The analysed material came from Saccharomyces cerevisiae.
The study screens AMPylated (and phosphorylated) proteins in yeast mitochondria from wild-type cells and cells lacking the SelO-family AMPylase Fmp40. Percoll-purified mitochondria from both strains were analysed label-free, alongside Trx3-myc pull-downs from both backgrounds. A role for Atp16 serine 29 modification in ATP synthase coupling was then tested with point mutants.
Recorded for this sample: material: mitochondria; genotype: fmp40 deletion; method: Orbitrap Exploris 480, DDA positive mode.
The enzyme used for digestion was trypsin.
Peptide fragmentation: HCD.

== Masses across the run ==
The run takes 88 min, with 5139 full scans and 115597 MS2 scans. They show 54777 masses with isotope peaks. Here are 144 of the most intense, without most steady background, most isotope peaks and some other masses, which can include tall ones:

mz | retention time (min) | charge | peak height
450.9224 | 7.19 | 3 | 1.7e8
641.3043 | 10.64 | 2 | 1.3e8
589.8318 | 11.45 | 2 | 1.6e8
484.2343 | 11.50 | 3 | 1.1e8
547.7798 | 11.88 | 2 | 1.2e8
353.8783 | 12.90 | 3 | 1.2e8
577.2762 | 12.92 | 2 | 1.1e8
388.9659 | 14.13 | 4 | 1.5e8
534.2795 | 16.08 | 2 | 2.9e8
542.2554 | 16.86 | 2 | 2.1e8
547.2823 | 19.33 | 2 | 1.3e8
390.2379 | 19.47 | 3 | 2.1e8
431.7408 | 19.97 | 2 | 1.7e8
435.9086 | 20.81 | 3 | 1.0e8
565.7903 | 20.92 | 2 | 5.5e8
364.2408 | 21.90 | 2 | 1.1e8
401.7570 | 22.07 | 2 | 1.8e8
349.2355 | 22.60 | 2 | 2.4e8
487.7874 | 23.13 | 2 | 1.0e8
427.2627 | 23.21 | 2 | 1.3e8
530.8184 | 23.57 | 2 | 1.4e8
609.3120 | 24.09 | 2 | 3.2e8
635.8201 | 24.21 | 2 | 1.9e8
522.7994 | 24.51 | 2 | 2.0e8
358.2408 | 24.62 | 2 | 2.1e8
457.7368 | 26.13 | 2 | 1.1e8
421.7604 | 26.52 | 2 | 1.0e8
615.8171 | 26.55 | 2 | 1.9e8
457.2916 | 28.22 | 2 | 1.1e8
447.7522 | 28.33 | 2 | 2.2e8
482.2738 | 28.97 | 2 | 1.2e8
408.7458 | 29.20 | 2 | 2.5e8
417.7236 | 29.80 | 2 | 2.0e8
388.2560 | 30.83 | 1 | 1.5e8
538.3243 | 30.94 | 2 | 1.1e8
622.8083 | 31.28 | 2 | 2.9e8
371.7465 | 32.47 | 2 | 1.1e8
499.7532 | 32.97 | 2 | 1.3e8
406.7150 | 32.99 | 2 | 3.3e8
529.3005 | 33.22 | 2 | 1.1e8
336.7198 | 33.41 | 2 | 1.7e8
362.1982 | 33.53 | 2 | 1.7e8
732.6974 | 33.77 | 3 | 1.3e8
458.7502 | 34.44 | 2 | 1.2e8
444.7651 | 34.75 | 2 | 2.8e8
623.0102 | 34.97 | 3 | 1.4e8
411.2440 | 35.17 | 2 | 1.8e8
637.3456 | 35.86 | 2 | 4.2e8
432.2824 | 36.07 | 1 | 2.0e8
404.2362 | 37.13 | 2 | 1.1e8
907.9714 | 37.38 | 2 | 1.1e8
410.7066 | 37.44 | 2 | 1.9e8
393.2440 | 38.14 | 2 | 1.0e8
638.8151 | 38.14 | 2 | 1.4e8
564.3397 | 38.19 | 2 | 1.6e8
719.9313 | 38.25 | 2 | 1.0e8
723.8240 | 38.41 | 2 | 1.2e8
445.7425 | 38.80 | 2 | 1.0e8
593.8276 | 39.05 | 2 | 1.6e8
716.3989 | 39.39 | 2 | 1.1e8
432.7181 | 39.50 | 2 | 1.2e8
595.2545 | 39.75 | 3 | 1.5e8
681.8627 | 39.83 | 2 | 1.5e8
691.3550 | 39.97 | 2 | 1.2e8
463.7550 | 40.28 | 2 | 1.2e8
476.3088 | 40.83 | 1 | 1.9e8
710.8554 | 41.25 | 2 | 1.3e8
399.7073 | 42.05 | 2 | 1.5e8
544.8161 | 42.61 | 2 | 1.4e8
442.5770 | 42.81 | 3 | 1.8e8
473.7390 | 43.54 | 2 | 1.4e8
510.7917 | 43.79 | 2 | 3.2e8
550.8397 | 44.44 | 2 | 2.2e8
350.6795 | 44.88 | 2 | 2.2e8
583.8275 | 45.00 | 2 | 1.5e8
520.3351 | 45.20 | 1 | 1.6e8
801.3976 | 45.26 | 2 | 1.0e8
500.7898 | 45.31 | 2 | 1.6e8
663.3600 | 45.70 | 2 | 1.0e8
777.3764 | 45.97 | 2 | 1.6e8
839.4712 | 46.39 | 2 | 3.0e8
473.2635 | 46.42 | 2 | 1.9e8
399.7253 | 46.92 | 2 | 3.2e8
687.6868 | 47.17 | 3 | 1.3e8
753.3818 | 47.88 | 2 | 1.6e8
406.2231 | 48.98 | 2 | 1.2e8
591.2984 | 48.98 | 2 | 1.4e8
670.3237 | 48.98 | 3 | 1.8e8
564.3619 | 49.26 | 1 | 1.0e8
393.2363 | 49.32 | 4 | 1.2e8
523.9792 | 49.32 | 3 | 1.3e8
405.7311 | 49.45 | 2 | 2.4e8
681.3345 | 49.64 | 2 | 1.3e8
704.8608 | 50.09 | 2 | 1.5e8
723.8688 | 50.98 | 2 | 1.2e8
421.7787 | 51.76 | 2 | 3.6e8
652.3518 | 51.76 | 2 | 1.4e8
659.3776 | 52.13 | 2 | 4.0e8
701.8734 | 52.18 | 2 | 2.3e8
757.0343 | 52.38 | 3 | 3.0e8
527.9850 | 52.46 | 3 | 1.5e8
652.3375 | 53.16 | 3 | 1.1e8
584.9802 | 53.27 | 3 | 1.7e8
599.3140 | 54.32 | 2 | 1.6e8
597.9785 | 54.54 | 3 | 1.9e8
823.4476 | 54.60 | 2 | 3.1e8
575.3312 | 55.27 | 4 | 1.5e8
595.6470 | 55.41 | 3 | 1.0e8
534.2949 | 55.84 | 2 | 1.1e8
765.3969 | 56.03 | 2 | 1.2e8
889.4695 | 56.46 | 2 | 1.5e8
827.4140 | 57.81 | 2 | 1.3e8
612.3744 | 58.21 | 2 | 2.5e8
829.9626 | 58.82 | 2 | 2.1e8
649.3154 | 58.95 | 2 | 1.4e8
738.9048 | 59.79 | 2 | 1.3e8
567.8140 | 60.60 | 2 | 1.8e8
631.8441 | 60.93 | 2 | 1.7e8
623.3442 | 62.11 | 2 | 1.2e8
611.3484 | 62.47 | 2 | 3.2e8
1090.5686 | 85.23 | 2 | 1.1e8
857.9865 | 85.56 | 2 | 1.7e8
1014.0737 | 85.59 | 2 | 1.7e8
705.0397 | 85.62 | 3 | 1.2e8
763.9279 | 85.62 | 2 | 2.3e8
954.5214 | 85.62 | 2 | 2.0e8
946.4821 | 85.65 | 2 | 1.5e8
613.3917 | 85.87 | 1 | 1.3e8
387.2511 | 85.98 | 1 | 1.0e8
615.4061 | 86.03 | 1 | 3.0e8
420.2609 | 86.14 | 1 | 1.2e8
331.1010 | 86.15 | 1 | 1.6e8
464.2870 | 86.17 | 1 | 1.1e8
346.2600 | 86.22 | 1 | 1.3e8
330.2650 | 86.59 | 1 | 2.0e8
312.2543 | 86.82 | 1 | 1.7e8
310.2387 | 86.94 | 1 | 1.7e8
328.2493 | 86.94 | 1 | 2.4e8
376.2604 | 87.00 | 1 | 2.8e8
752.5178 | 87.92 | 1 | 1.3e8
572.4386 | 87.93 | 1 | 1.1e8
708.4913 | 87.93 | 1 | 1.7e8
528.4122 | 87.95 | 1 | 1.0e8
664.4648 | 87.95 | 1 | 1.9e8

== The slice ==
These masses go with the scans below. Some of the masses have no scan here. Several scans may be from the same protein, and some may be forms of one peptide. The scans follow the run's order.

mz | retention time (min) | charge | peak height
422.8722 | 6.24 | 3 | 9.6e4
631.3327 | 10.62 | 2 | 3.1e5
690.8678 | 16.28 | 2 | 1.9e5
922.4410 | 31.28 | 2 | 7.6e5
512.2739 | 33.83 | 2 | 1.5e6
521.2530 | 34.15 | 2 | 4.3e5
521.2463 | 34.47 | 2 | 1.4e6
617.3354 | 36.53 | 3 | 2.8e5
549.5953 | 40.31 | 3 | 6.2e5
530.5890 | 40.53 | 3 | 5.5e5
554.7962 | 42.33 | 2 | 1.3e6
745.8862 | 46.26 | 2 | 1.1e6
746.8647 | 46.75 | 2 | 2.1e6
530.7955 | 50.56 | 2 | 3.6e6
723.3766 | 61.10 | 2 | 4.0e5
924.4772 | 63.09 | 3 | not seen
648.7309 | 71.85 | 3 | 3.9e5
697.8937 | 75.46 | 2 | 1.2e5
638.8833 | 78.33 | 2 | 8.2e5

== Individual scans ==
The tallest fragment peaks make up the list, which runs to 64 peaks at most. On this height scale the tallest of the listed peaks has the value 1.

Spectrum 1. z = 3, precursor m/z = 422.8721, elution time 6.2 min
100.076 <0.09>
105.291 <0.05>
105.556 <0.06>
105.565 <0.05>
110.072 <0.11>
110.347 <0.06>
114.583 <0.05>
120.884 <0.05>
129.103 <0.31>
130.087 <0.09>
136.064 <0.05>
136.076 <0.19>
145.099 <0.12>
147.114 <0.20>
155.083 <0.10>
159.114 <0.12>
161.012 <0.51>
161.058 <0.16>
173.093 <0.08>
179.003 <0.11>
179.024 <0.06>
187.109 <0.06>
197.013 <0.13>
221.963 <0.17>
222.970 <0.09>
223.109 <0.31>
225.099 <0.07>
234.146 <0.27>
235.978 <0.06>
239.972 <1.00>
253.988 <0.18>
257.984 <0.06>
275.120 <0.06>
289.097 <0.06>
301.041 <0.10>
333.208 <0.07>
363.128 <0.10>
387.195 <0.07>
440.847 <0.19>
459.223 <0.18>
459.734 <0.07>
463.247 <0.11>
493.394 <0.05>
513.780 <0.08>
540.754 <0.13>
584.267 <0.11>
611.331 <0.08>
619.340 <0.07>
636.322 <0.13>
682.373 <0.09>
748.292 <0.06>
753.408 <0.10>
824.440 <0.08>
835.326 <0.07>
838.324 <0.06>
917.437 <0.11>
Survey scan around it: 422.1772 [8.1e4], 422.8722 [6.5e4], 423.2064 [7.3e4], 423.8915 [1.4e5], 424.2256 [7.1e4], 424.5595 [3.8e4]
Assignment: VSYGSHSSEVSK, 0.99
Source protein: Cytochrome b termination protein 1 (CBT1, P36038)
Ions assigned: 147.114 is y1, 234.146 is y2, 636.322 is y6, 387.195 is y7²⁺, 917.437 is y9, 459.223 is y9²⁺, 540.754 is y10²⁺, 584.267 is y11²⁺, 187.109 is b2, 129.103 is y1-H2O, 130.087 is y1-NH3, 159.114 is a2, 110.072 is immonium H, 136.076 is immonium Y

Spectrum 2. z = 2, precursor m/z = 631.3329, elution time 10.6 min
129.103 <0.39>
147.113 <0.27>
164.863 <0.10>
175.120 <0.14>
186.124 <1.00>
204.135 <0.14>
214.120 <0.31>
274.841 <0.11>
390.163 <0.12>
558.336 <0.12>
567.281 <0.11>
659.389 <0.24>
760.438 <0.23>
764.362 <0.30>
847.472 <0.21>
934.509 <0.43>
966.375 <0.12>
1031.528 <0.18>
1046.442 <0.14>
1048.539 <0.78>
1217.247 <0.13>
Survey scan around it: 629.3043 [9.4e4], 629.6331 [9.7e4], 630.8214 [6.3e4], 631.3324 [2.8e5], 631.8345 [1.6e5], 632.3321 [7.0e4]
Assignment: NVNSSTTVVNAR, 0.99
Source protein: Ras-like protein 2 (RAS2, P01120)
Ions assigned: 175.120 is y1, 558.336 is y5, 659.389 is y6, 760.438 is y7, 847.472 is y8, 934.509 is y9, 1048.539 is y10, 214.120 is b2, 1031.528 is y10-NH3, 186.124 is a2, 390.163 is internal-NSST

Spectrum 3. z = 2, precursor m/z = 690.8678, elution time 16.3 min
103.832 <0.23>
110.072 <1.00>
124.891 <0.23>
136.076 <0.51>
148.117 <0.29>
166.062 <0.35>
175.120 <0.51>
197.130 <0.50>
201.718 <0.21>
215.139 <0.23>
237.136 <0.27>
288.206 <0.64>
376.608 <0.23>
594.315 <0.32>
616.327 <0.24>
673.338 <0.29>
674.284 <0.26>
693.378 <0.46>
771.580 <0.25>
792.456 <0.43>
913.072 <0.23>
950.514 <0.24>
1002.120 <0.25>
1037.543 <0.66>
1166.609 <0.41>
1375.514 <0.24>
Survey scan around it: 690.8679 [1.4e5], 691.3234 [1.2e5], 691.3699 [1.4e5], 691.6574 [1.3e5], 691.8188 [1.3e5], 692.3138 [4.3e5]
Assignment: LTESSAVVATSTSK, 0.90
Source protein: Mitochondrial MYO2 receptor-related protein 1 (MMR1, Q06324)
Ions assigned: 594.315 is y6, 693.378 is y7, 792.456 is y8, 950.514 is y10, 1037.543 is y11, 1166.609 is y12, 215.139 is b2, 197.130 is b2-H2O

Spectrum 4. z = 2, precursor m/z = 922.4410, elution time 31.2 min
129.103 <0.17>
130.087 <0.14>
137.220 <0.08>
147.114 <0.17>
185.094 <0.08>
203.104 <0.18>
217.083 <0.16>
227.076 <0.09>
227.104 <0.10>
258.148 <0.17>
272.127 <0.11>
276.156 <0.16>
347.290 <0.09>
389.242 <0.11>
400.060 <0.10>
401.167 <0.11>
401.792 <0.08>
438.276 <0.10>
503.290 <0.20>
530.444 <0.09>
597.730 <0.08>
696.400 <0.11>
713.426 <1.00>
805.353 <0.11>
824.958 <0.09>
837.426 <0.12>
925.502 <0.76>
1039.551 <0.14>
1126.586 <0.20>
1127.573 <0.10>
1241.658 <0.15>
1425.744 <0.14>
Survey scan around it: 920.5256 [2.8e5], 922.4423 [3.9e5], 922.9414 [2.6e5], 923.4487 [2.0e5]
Assignment: TTSEGQNSNPDPLNIEK, 0.99
Source protein: Mitochondrial MYO2 receptor-related protein 1 (MMR1, Q06324)
Ions assigned: 147.114 is y1, 276.156 is y2, 389.242 is y3, 503.290 is y4, 713.426 is y6, 925.502 is y8, 1039.551 is y9, 1126.586 is y10, 203.104 is b2, 129.103 is y1-H2O, 130.087 is y1-NH3, 258.148 is y2-H2O, 696.400 is y6-NH3, 185.094 is b2-H2O, 272.127 is b3-H2O, 401.167 is b4-H2O, 217.083 is internal-SE, 438.276 is internal-PLNI

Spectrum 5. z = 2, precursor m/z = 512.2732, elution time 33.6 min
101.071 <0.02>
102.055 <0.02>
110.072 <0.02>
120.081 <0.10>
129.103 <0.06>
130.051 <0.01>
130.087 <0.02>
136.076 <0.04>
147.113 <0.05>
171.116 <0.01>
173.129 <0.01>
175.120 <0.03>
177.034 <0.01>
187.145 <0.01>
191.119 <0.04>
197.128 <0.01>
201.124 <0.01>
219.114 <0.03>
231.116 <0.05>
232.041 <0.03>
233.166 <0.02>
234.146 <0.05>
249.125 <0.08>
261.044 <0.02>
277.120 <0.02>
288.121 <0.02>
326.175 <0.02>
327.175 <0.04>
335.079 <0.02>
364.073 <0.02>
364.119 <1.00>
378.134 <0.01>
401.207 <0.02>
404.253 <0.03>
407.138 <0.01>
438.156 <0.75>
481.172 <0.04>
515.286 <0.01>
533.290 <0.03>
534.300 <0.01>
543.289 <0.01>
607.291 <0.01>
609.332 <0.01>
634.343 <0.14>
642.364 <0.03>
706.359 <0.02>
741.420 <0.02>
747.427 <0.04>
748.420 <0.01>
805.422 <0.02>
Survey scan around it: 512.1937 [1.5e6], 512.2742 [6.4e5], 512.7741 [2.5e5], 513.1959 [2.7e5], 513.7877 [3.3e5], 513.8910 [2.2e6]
Assignment: EFITEGISK, 0.99
Source protein: Cytochrome b termination protein 1 (CBT1, P36038)
Ions assigned: 147.113 is y1, 234.146 is y2, 404.253 is y4, 533.290 is y5, 634.343 is y6, 747.427 is y7, 277.120 is b2, 129.103 is y1-H2O, 130.087 is y1-NH3, 515.286 is y5-H2O, 102.055 is a1, 249.125 is a2, 120.081 is immonium F

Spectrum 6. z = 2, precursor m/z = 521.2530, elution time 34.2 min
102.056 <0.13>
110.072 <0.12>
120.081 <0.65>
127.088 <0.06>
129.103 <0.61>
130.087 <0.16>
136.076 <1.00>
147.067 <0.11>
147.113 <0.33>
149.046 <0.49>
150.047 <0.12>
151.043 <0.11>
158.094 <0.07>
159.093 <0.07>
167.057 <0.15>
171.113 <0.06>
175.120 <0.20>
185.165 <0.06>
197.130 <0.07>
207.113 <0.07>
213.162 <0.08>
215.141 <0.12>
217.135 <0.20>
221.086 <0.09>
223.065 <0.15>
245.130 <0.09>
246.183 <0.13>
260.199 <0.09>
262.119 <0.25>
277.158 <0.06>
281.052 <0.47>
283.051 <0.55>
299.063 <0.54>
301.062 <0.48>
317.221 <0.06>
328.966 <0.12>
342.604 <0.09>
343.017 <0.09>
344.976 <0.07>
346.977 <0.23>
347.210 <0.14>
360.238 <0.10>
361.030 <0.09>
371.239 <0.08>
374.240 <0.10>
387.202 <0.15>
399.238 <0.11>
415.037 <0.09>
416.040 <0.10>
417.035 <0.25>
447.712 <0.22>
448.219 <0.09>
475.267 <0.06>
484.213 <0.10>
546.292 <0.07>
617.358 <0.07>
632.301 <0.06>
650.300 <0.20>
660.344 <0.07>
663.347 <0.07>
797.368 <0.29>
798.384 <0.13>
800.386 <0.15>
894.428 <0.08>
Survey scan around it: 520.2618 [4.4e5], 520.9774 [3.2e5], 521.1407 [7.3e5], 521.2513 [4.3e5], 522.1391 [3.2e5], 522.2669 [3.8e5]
Assignment: FPFEGETSK, 0.95
Source protein: Ubiquitin carboxyl-terminal hydrolase 16 (UBP16, Q02863)
Ions assigned: 147.113 is y1, 650.300 is y6, 797.368 is y7, 894.428 is y8, 447.712 is y8²⁺, 245.130 is b2, 129.103 is y1-H2O, 130.087 is y1-NH3, 217.135 is a2, 102.056 is immonium E, 120.081 is immonium F

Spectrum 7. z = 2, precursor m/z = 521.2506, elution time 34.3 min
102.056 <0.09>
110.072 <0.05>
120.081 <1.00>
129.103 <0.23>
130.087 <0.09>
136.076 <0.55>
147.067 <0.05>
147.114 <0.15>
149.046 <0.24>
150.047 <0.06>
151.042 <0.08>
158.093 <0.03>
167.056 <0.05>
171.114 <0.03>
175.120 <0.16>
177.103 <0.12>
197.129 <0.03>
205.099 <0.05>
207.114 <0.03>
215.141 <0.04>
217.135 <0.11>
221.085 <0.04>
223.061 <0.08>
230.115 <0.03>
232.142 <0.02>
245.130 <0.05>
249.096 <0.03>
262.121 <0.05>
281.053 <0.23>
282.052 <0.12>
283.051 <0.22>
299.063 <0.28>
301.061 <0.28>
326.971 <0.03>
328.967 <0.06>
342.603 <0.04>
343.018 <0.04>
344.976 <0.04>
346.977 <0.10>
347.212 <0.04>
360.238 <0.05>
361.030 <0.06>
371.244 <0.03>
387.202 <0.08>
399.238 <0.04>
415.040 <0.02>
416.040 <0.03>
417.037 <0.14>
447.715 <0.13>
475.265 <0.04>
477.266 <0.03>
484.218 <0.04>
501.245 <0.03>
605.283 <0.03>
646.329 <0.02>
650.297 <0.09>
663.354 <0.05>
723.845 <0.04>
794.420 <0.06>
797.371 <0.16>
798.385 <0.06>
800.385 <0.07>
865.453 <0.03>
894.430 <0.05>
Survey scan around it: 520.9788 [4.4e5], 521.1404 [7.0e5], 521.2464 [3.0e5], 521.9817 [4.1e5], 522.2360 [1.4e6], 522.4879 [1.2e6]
The same precursor as scan 6 and at about the same time. Recurring here: that scan's b2, y1, y6, y7, y8 and y8²⁺.
Assignment: FPFEGETSK, 0.99
Source protein: Ubiquitin carboxyl-terminal hydrolase 16 (UBP16, Q02863)
Ions assigned: 147.114 is y1, 650.297 is y6, 797.371 is y7, 894.430 is y8, 447.715 is y8²⁺, 245.130 is b2, 129.103 is y1-H2O, 130.087 is y1-NH3, 217.135 is a2, 102.056 is immonium E, 120.081 is immonium F

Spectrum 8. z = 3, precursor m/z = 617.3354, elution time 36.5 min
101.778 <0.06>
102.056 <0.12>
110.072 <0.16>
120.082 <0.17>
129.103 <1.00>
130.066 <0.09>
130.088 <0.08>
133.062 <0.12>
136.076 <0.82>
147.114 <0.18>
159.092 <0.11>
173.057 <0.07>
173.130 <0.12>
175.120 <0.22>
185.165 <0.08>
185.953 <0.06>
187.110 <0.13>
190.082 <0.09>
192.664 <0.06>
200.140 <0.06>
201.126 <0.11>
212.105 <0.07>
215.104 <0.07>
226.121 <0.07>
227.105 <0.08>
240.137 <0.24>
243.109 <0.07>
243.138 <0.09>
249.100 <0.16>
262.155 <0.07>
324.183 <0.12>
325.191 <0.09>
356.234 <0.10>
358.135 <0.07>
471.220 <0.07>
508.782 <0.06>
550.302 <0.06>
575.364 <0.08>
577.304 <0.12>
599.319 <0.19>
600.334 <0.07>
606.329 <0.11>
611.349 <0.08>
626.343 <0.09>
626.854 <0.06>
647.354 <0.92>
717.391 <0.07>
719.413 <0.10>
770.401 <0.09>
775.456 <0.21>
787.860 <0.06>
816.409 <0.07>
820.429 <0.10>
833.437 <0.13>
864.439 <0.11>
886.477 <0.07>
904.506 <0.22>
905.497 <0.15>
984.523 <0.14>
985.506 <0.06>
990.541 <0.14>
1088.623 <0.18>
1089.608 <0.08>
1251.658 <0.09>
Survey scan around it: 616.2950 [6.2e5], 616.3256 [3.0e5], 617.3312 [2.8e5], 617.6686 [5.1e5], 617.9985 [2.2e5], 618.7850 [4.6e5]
Assignment: KDNQIYAIEKPEVFR, 0.99
Source protein: Nascent polypeptide-associated complex subunit alpha (EGD2, P38879)
Ions assigned: 175.120 is y1, 550.302 is y4, 647.354 is y5, 324.183 is y5²⁺, 775.456 is y6, 904.506 is y7, 1088.623 is y9, 1251.658 is y10, 626.343 is y10²⁺, 599.319 is b5, 833.437 is b7, 886.477 is y7-H2O, 226.121 is b2-H2O, 227.105 is b2-NH3, 816.409 is b7-NH3, 471.220 is internal-DNQI, 102.056 is immonium E, 120.082 is immonium F, 136.076 is immonium Y

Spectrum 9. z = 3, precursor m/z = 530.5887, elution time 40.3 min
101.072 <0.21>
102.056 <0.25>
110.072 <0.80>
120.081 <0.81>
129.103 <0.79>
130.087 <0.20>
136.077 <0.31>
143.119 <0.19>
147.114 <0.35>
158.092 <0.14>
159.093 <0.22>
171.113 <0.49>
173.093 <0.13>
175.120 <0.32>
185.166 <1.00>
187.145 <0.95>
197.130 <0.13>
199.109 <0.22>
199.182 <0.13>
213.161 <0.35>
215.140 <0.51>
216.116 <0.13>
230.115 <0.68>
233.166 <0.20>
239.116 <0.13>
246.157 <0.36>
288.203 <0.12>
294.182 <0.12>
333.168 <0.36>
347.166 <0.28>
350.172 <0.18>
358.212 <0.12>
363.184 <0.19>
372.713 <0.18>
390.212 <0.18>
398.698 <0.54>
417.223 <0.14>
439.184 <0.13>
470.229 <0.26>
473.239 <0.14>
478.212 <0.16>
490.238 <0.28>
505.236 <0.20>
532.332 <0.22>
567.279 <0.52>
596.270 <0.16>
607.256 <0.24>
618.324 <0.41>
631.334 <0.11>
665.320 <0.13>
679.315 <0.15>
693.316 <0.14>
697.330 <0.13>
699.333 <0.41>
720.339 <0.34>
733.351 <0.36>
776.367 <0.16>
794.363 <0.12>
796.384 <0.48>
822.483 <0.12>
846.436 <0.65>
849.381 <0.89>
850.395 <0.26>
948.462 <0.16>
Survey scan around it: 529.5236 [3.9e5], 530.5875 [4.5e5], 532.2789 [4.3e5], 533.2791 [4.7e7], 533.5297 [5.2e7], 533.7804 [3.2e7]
Assignment: PTLEDHTPPEDKPN, 0.99
Source protein: Cytochrome b-c1 complex subunit 10, mitochondrial (QCR10, P37299)
Ions assigned: 230.115 is y2, 358.212 is y3, 473.239 is y4, 699.333 is y6, 350.172 is y6²⁺, 796.384 is y7, 398.698 is y7²⁺, 199.109 is b2, 693.316 is b6, 347.166 is b6²⁺, 794.363 is b7, 294.182 is b3-H2O, 776.367 is b7-H2O, 720.339 is b13-H2O²⁺, 171.113 is a2, 439.184 is internal-PPED, 470.229 is internal-PEDK, 567.279 is internal-PPEDK, 102.056 is immonium E, 110.072 is immonium H

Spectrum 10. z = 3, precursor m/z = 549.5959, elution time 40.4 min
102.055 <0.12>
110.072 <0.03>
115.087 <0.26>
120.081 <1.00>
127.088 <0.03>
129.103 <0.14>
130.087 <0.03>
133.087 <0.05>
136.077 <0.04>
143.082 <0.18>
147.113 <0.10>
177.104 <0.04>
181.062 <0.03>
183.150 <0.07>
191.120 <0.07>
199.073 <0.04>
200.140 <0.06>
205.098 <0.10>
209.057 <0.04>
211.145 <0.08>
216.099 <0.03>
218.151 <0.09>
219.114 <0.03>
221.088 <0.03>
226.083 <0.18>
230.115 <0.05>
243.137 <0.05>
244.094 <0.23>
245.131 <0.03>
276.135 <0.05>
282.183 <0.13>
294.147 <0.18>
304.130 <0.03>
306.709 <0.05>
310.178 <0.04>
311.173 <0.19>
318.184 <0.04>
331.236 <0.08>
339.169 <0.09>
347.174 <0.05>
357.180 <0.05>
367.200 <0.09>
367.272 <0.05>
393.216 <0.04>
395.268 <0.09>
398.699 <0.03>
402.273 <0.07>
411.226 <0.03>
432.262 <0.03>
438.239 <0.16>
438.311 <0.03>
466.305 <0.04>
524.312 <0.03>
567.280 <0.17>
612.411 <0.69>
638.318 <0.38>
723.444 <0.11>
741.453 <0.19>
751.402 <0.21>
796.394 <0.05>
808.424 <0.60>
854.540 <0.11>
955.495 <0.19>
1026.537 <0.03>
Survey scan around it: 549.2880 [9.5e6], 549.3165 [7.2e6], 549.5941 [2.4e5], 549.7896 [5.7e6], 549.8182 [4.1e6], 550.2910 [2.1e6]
Assignment: no reliable match
Part of the spectrum fits: ENIEPLAIAK [z=2] - 147.113 is y1, 218.151 is y2, 244.094 is b2, 331.236 is y3, 402.273 is y4, 612.411 is y6, 741.453 is y7, 854.540 is y8

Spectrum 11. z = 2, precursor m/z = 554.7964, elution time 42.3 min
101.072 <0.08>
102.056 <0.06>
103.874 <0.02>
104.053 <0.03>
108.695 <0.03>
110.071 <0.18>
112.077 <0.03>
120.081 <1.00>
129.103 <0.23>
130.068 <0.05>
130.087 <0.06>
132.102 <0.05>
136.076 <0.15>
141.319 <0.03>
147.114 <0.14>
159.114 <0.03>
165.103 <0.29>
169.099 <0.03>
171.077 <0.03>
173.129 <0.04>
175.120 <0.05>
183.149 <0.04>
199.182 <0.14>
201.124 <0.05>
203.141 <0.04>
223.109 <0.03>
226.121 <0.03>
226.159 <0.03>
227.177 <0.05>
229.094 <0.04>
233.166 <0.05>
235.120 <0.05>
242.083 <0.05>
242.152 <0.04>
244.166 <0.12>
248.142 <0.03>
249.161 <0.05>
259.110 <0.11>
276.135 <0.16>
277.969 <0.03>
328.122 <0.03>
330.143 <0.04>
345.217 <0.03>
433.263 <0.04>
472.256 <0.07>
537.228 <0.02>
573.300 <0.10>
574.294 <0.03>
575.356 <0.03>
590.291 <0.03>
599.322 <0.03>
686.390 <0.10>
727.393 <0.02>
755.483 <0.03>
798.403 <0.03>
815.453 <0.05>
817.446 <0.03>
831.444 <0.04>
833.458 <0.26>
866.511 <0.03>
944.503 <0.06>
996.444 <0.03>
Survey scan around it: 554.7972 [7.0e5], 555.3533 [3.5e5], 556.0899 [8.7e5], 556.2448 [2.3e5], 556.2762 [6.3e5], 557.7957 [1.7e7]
Assignment: FQFLNNTPK, 0.99
Source protein: Mitochondrial MYO2 receptor-related protein 1 (MMR1, Q06324)
Ions assigned: 147.114 is y1, 244.166 is y2, 345.217 is y3, 573.300 is y5, 686.390 is y6, 833.458 is y7, 276.135 is b2, 129.103 is y1-H2O, 130.087 is y1-NH3, 226.159 is y2-H2O, 815.453 is y7-H2O, 944.503 is y8-NH3, 472.256 is y8-H2O²⁺, 259.110 is b2-NH3, 248.142 is a2, 229.094 is internal-NN, 330.143 is internal-NNT, 101.072 is immonium Q, 120.081 is immonium F

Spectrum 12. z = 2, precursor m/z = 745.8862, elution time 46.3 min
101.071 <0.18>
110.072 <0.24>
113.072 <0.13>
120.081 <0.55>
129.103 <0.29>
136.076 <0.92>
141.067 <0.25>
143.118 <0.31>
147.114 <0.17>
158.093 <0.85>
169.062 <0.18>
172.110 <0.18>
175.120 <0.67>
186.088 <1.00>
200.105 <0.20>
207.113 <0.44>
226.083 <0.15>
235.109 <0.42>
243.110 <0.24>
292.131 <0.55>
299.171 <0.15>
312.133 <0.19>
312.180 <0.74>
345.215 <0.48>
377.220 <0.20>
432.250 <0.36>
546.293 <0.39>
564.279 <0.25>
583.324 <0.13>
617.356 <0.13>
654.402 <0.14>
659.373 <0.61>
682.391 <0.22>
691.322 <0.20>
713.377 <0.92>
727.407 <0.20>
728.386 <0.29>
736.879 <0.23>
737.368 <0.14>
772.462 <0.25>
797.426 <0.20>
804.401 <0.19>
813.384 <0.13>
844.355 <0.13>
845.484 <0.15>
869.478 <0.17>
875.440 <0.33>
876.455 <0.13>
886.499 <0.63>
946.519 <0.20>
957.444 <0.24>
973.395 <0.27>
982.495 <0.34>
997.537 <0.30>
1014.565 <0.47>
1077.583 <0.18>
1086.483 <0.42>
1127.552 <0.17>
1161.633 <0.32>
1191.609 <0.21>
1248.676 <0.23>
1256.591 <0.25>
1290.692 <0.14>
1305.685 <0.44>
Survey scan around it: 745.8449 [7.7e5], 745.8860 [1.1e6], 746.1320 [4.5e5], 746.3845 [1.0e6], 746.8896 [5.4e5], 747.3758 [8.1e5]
Assignment: NAGSFQNLLNSPTK, 0.99
Source protein: Mitochondrial MYO2 receptor-related protein 1 (MMR1, Q06324)
Ions assigned: 147.114 is y1, 345.215 is y3, 432.250 is y4, 546.293 is y5, 659.373 is y6, 772.462 is y7, 886.499 is y8, 1014.565 is y9, 1161.633 is y10, 1248.676 is y11, 1305.685 is y12, 186.088 is b2, 243.110 is b3, 129.103 is y1-H2O, 869.478 is y8-NH3, 997.537 is y9-NH3, 169.062 is b2-NH3, 226.083 is b3-NH3, 312.133 is b4-H2O, 158.093 is a2, 736.879 is parent-H2O²⁺, 737.368 is parent-NH3²⁺, 207.113 is internal-SF-CO, 235.109 is internal-SF, 292.131 is internal-GSF, 101.071 is immonium Q, 120.081 is immonium F

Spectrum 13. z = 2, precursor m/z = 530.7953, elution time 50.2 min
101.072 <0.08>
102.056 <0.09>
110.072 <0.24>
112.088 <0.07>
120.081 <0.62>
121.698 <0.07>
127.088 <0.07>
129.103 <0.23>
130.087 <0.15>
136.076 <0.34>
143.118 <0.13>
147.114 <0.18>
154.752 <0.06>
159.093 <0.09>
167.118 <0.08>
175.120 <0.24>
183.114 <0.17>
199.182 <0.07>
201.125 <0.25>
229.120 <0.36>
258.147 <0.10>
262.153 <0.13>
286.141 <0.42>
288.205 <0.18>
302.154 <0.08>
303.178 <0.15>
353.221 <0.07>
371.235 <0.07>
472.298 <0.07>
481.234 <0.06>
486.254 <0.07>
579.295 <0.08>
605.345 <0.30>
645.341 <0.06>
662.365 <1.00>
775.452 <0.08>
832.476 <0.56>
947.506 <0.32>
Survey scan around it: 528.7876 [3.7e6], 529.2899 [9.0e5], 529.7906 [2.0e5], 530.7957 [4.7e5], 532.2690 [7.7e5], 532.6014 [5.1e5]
Assignment: LDGLGPFVSR, 0.99
Source protein: 4-hydroxybenzoate polyprenyltransferase, mitochondrial (COQ2, P32378)
Ions assigned: 175.120 is y1, 262.153 is y2, 605.345 is y5, 303.178 is y5²⁺, 662.365 is y6, 775.452 is y7, 832.476 is y8, 947.506 is y9, 229.120 is b2, 286.141 is b3, 645.341 is y6-NH3, 201.125 is a2, 258.147 is a3, 302.154 is internal-GPF, 112.088 is immonium R-NH3, 120.081 is immonium F

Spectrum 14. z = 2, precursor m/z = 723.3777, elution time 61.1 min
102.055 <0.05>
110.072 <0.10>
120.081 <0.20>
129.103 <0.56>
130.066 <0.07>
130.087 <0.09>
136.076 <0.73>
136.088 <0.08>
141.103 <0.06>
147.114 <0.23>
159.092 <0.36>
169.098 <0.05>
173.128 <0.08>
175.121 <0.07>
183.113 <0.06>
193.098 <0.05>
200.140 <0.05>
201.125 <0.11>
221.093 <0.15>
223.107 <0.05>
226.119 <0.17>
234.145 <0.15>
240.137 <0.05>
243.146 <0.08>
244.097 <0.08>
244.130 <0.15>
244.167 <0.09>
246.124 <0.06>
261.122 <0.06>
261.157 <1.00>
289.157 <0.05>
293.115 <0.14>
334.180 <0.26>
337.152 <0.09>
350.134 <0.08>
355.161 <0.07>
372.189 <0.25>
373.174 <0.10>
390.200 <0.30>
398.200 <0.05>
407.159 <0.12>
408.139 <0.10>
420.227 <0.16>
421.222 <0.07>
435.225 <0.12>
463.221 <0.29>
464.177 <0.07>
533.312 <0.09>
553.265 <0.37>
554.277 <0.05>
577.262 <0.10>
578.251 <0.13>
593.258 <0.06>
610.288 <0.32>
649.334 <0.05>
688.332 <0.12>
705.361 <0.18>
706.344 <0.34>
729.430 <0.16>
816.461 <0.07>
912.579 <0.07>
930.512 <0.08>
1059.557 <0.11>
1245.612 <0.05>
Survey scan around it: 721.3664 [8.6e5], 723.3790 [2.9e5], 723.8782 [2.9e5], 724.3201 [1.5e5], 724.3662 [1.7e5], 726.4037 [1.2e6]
Assignment: LSWENSPVIWSK, 0.99
Source protein: DNA polymerase gamma (MIP1, P15801)
Ions assigned: 147.114 is y1, 234.145 is y2, 420.227 is y3, 533.312 is y4, 729.430 is y6, 816.461 is y7, 930.512 is y8, 1059.557 is y9, 1245.612 is y10, 201.125 is b2, 129.103 is y1-H2O, 130.087 is y1-NH3, 183.113 is b2-H2O, 173.128 is a2, 102.055 is immonium E, 159.092 is immonium W

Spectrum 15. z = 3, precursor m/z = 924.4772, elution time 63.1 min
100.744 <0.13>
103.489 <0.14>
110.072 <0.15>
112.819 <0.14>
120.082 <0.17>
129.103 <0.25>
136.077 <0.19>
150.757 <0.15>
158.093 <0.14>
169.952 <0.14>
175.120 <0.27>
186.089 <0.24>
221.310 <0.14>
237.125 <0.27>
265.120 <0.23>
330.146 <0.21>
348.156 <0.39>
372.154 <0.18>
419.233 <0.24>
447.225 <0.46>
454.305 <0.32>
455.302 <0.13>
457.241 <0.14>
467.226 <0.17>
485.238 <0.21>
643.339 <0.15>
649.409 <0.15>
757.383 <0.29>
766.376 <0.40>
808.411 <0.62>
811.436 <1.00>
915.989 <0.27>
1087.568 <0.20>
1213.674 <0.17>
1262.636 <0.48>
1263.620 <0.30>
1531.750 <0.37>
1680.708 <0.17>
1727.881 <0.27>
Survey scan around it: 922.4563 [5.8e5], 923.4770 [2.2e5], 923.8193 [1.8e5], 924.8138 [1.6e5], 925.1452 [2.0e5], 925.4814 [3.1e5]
Assignment: NAEGLLPSYVPVPATPLEDPENHGVR, 0.90
Source protein: Mitochondrial MYO2 receptor-related protein 1 (MMR1, Q06324)
Ions assigned: 175.120 is y1, 808.411 is y7, 1531.750 is y14, 766.376 is y14²⁺, 1727.881 is y16, 186.089 is b2, 372.154 is b4, 485.238 is b5, 757.383 is y14-H2O²⁺, 467.226 is b5-H2O, 158.093 is a2, 457.241 is a5, 330.146 is internal-PSY-H2O, 348.156 is internal-PSY, 447.225 is internal-PSYV, 110.072 is immonium H, 136.077 is immonium Y

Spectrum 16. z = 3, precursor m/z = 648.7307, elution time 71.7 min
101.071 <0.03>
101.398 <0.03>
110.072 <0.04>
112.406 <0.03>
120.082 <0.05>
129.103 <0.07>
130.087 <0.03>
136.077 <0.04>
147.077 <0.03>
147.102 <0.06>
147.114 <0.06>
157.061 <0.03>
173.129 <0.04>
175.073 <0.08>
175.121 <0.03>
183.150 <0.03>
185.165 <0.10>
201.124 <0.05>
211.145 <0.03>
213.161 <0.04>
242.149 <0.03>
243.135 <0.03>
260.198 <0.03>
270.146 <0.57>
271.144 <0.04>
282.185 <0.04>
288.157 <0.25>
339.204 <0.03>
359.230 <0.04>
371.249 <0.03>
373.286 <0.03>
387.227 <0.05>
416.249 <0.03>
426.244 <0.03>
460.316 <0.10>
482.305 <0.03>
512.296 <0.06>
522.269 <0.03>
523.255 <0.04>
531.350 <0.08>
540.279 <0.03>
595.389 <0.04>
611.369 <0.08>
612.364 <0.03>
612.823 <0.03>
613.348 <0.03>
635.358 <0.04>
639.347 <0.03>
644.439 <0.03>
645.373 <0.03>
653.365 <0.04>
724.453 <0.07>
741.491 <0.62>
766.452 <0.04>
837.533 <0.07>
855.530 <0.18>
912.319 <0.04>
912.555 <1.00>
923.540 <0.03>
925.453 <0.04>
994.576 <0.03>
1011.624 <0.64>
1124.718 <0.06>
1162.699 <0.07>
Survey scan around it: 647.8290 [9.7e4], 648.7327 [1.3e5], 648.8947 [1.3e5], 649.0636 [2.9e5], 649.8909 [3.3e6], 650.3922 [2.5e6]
Assignment: KDVVVQLPDILIVHLSR, 0.90
Source protein: Ubiquitin carboxyl-terminal hydrolase 16 (UBP16, Q02863)
Ions assigned: 175.121 is y1, 512.296 is y4, 611.369 is y5, 724.453 is y6, 837.533 is y7, 1162.699 is y10, 994.576 is b9, 101.071 is immonium Q, 110.072 is immonium H

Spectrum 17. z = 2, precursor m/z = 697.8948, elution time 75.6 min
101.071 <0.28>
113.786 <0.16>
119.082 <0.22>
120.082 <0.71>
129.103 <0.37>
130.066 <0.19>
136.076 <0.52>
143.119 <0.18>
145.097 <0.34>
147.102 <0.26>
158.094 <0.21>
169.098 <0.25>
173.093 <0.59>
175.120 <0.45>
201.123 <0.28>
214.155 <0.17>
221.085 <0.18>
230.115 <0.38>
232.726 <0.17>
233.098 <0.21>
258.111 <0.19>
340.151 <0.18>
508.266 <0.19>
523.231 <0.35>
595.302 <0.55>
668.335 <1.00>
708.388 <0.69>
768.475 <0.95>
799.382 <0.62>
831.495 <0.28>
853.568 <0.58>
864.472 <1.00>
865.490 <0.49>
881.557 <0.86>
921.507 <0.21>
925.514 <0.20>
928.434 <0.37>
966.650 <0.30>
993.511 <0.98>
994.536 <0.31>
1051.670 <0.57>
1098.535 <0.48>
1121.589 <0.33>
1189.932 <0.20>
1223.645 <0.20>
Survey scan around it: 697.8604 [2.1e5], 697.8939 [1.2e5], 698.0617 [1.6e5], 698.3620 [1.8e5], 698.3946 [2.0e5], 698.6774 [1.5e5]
Assignment: unassigned

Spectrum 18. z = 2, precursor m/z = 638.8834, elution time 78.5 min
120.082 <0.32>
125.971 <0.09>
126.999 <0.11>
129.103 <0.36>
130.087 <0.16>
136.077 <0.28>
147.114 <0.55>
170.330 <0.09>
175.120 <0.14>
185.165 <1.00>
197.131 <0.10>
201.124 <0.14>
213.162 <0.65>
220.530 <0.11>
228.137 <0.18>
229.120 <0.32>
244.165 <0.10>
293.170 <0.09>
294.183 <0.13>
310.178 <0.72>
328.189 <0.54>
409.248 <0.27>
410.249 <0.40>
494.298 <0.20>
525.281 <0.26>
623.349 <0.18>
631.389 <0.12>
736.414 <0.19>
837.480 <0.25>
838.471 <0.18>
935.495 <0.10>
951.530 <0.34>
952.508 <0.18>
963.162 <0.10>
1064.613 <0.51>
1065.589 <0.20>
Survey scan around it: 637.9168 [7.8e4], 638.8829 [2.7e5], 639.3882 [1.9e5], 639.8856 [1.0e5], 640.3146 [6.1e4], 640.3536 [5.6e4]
Assignment: IVINTLESIFK, 0.99
Source protein: Ubiquitin carboxyl-terminal hydrolase 16 (UBP16, Q02863)
Ions assigned: 147.114 is y1, 294.183 is y2, 494.298 is y4, 623.349 is y5, 736.414 is y6, 837.480 is y7, 951.530 is y8, 1064.613 is y9, 213.162 is b2, 129.103 is y1-H2O, 130.087 is y1-NH3, 185.165 is a2, 201.124 is internal-SI, 228.137 is internal-IN, 120.082 is immonium F

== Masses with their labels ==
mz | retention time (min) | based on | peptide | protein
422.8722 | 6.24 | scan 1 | VSYGSHSSEVSK | CBT1
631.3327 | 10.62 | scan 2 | NVNSSTTVVNAR | RAS2
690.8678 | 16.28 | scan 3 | LTESSAVVATSTSK | MMR1
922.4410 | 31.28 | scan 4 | TTSEGQNSNPDPLNIEK | MMR1
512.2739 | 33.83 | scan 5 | EFITEGISK | CBT1
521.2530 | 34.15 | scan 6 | FPFEGETSK | UBP16
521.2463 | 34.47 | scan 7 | FPFEGETSK | UBP16
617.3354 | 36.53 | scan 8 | KDNQIYAIEKPEVFR | EGD2
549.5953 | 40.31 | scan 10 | unknown | -
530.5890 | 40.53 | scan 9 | PTLEDHTPPEDKPN | QCR10
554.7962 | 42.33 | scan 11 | FQFLNNTPK | MMR1
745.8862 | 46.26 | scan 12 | NAGSFQNLLNSPTK | MMR1
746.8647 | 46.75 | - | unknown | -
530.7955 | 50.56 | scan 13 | LDGLGPFVSR | COQ2
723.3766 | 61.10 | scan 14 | LSWENSPVIWSK | MIP1
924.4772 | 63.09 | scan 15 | NAEGLLPSYVPVPATPLEDPENHGVR | MMR1
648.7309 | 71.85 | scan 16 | KDVVVQLPDILIVHLSR | UBP16
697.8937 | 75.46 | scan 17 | unknown | -
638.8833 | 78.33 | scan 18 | IVINTLESIFK | UBP16

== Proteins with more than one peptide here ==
- Scans 1 and 5: 2 peptides of Cytochrome b termination protein 1 (CBT1, P36038). These scans cover residues 2-13 and 84-92 of its 271 residues.
- Scans 3, 4, 11, 12 and 15: 5 peptides of Mitochondrial MYO2 receptor-related protein 1 (MMR1, Q06324). These scans cover residues 27-40, 87-95, 122-138, 185-210 and 382-395 of its 491 residues.
- Scans 6, 7, 16 and 18: 3 peptides of Ubiquitin carboxyl-terminal hydrolase 16 (UBP16, Q02863). These scans cover residues 150-160, 203-211 and 333-349 of its 499 residues.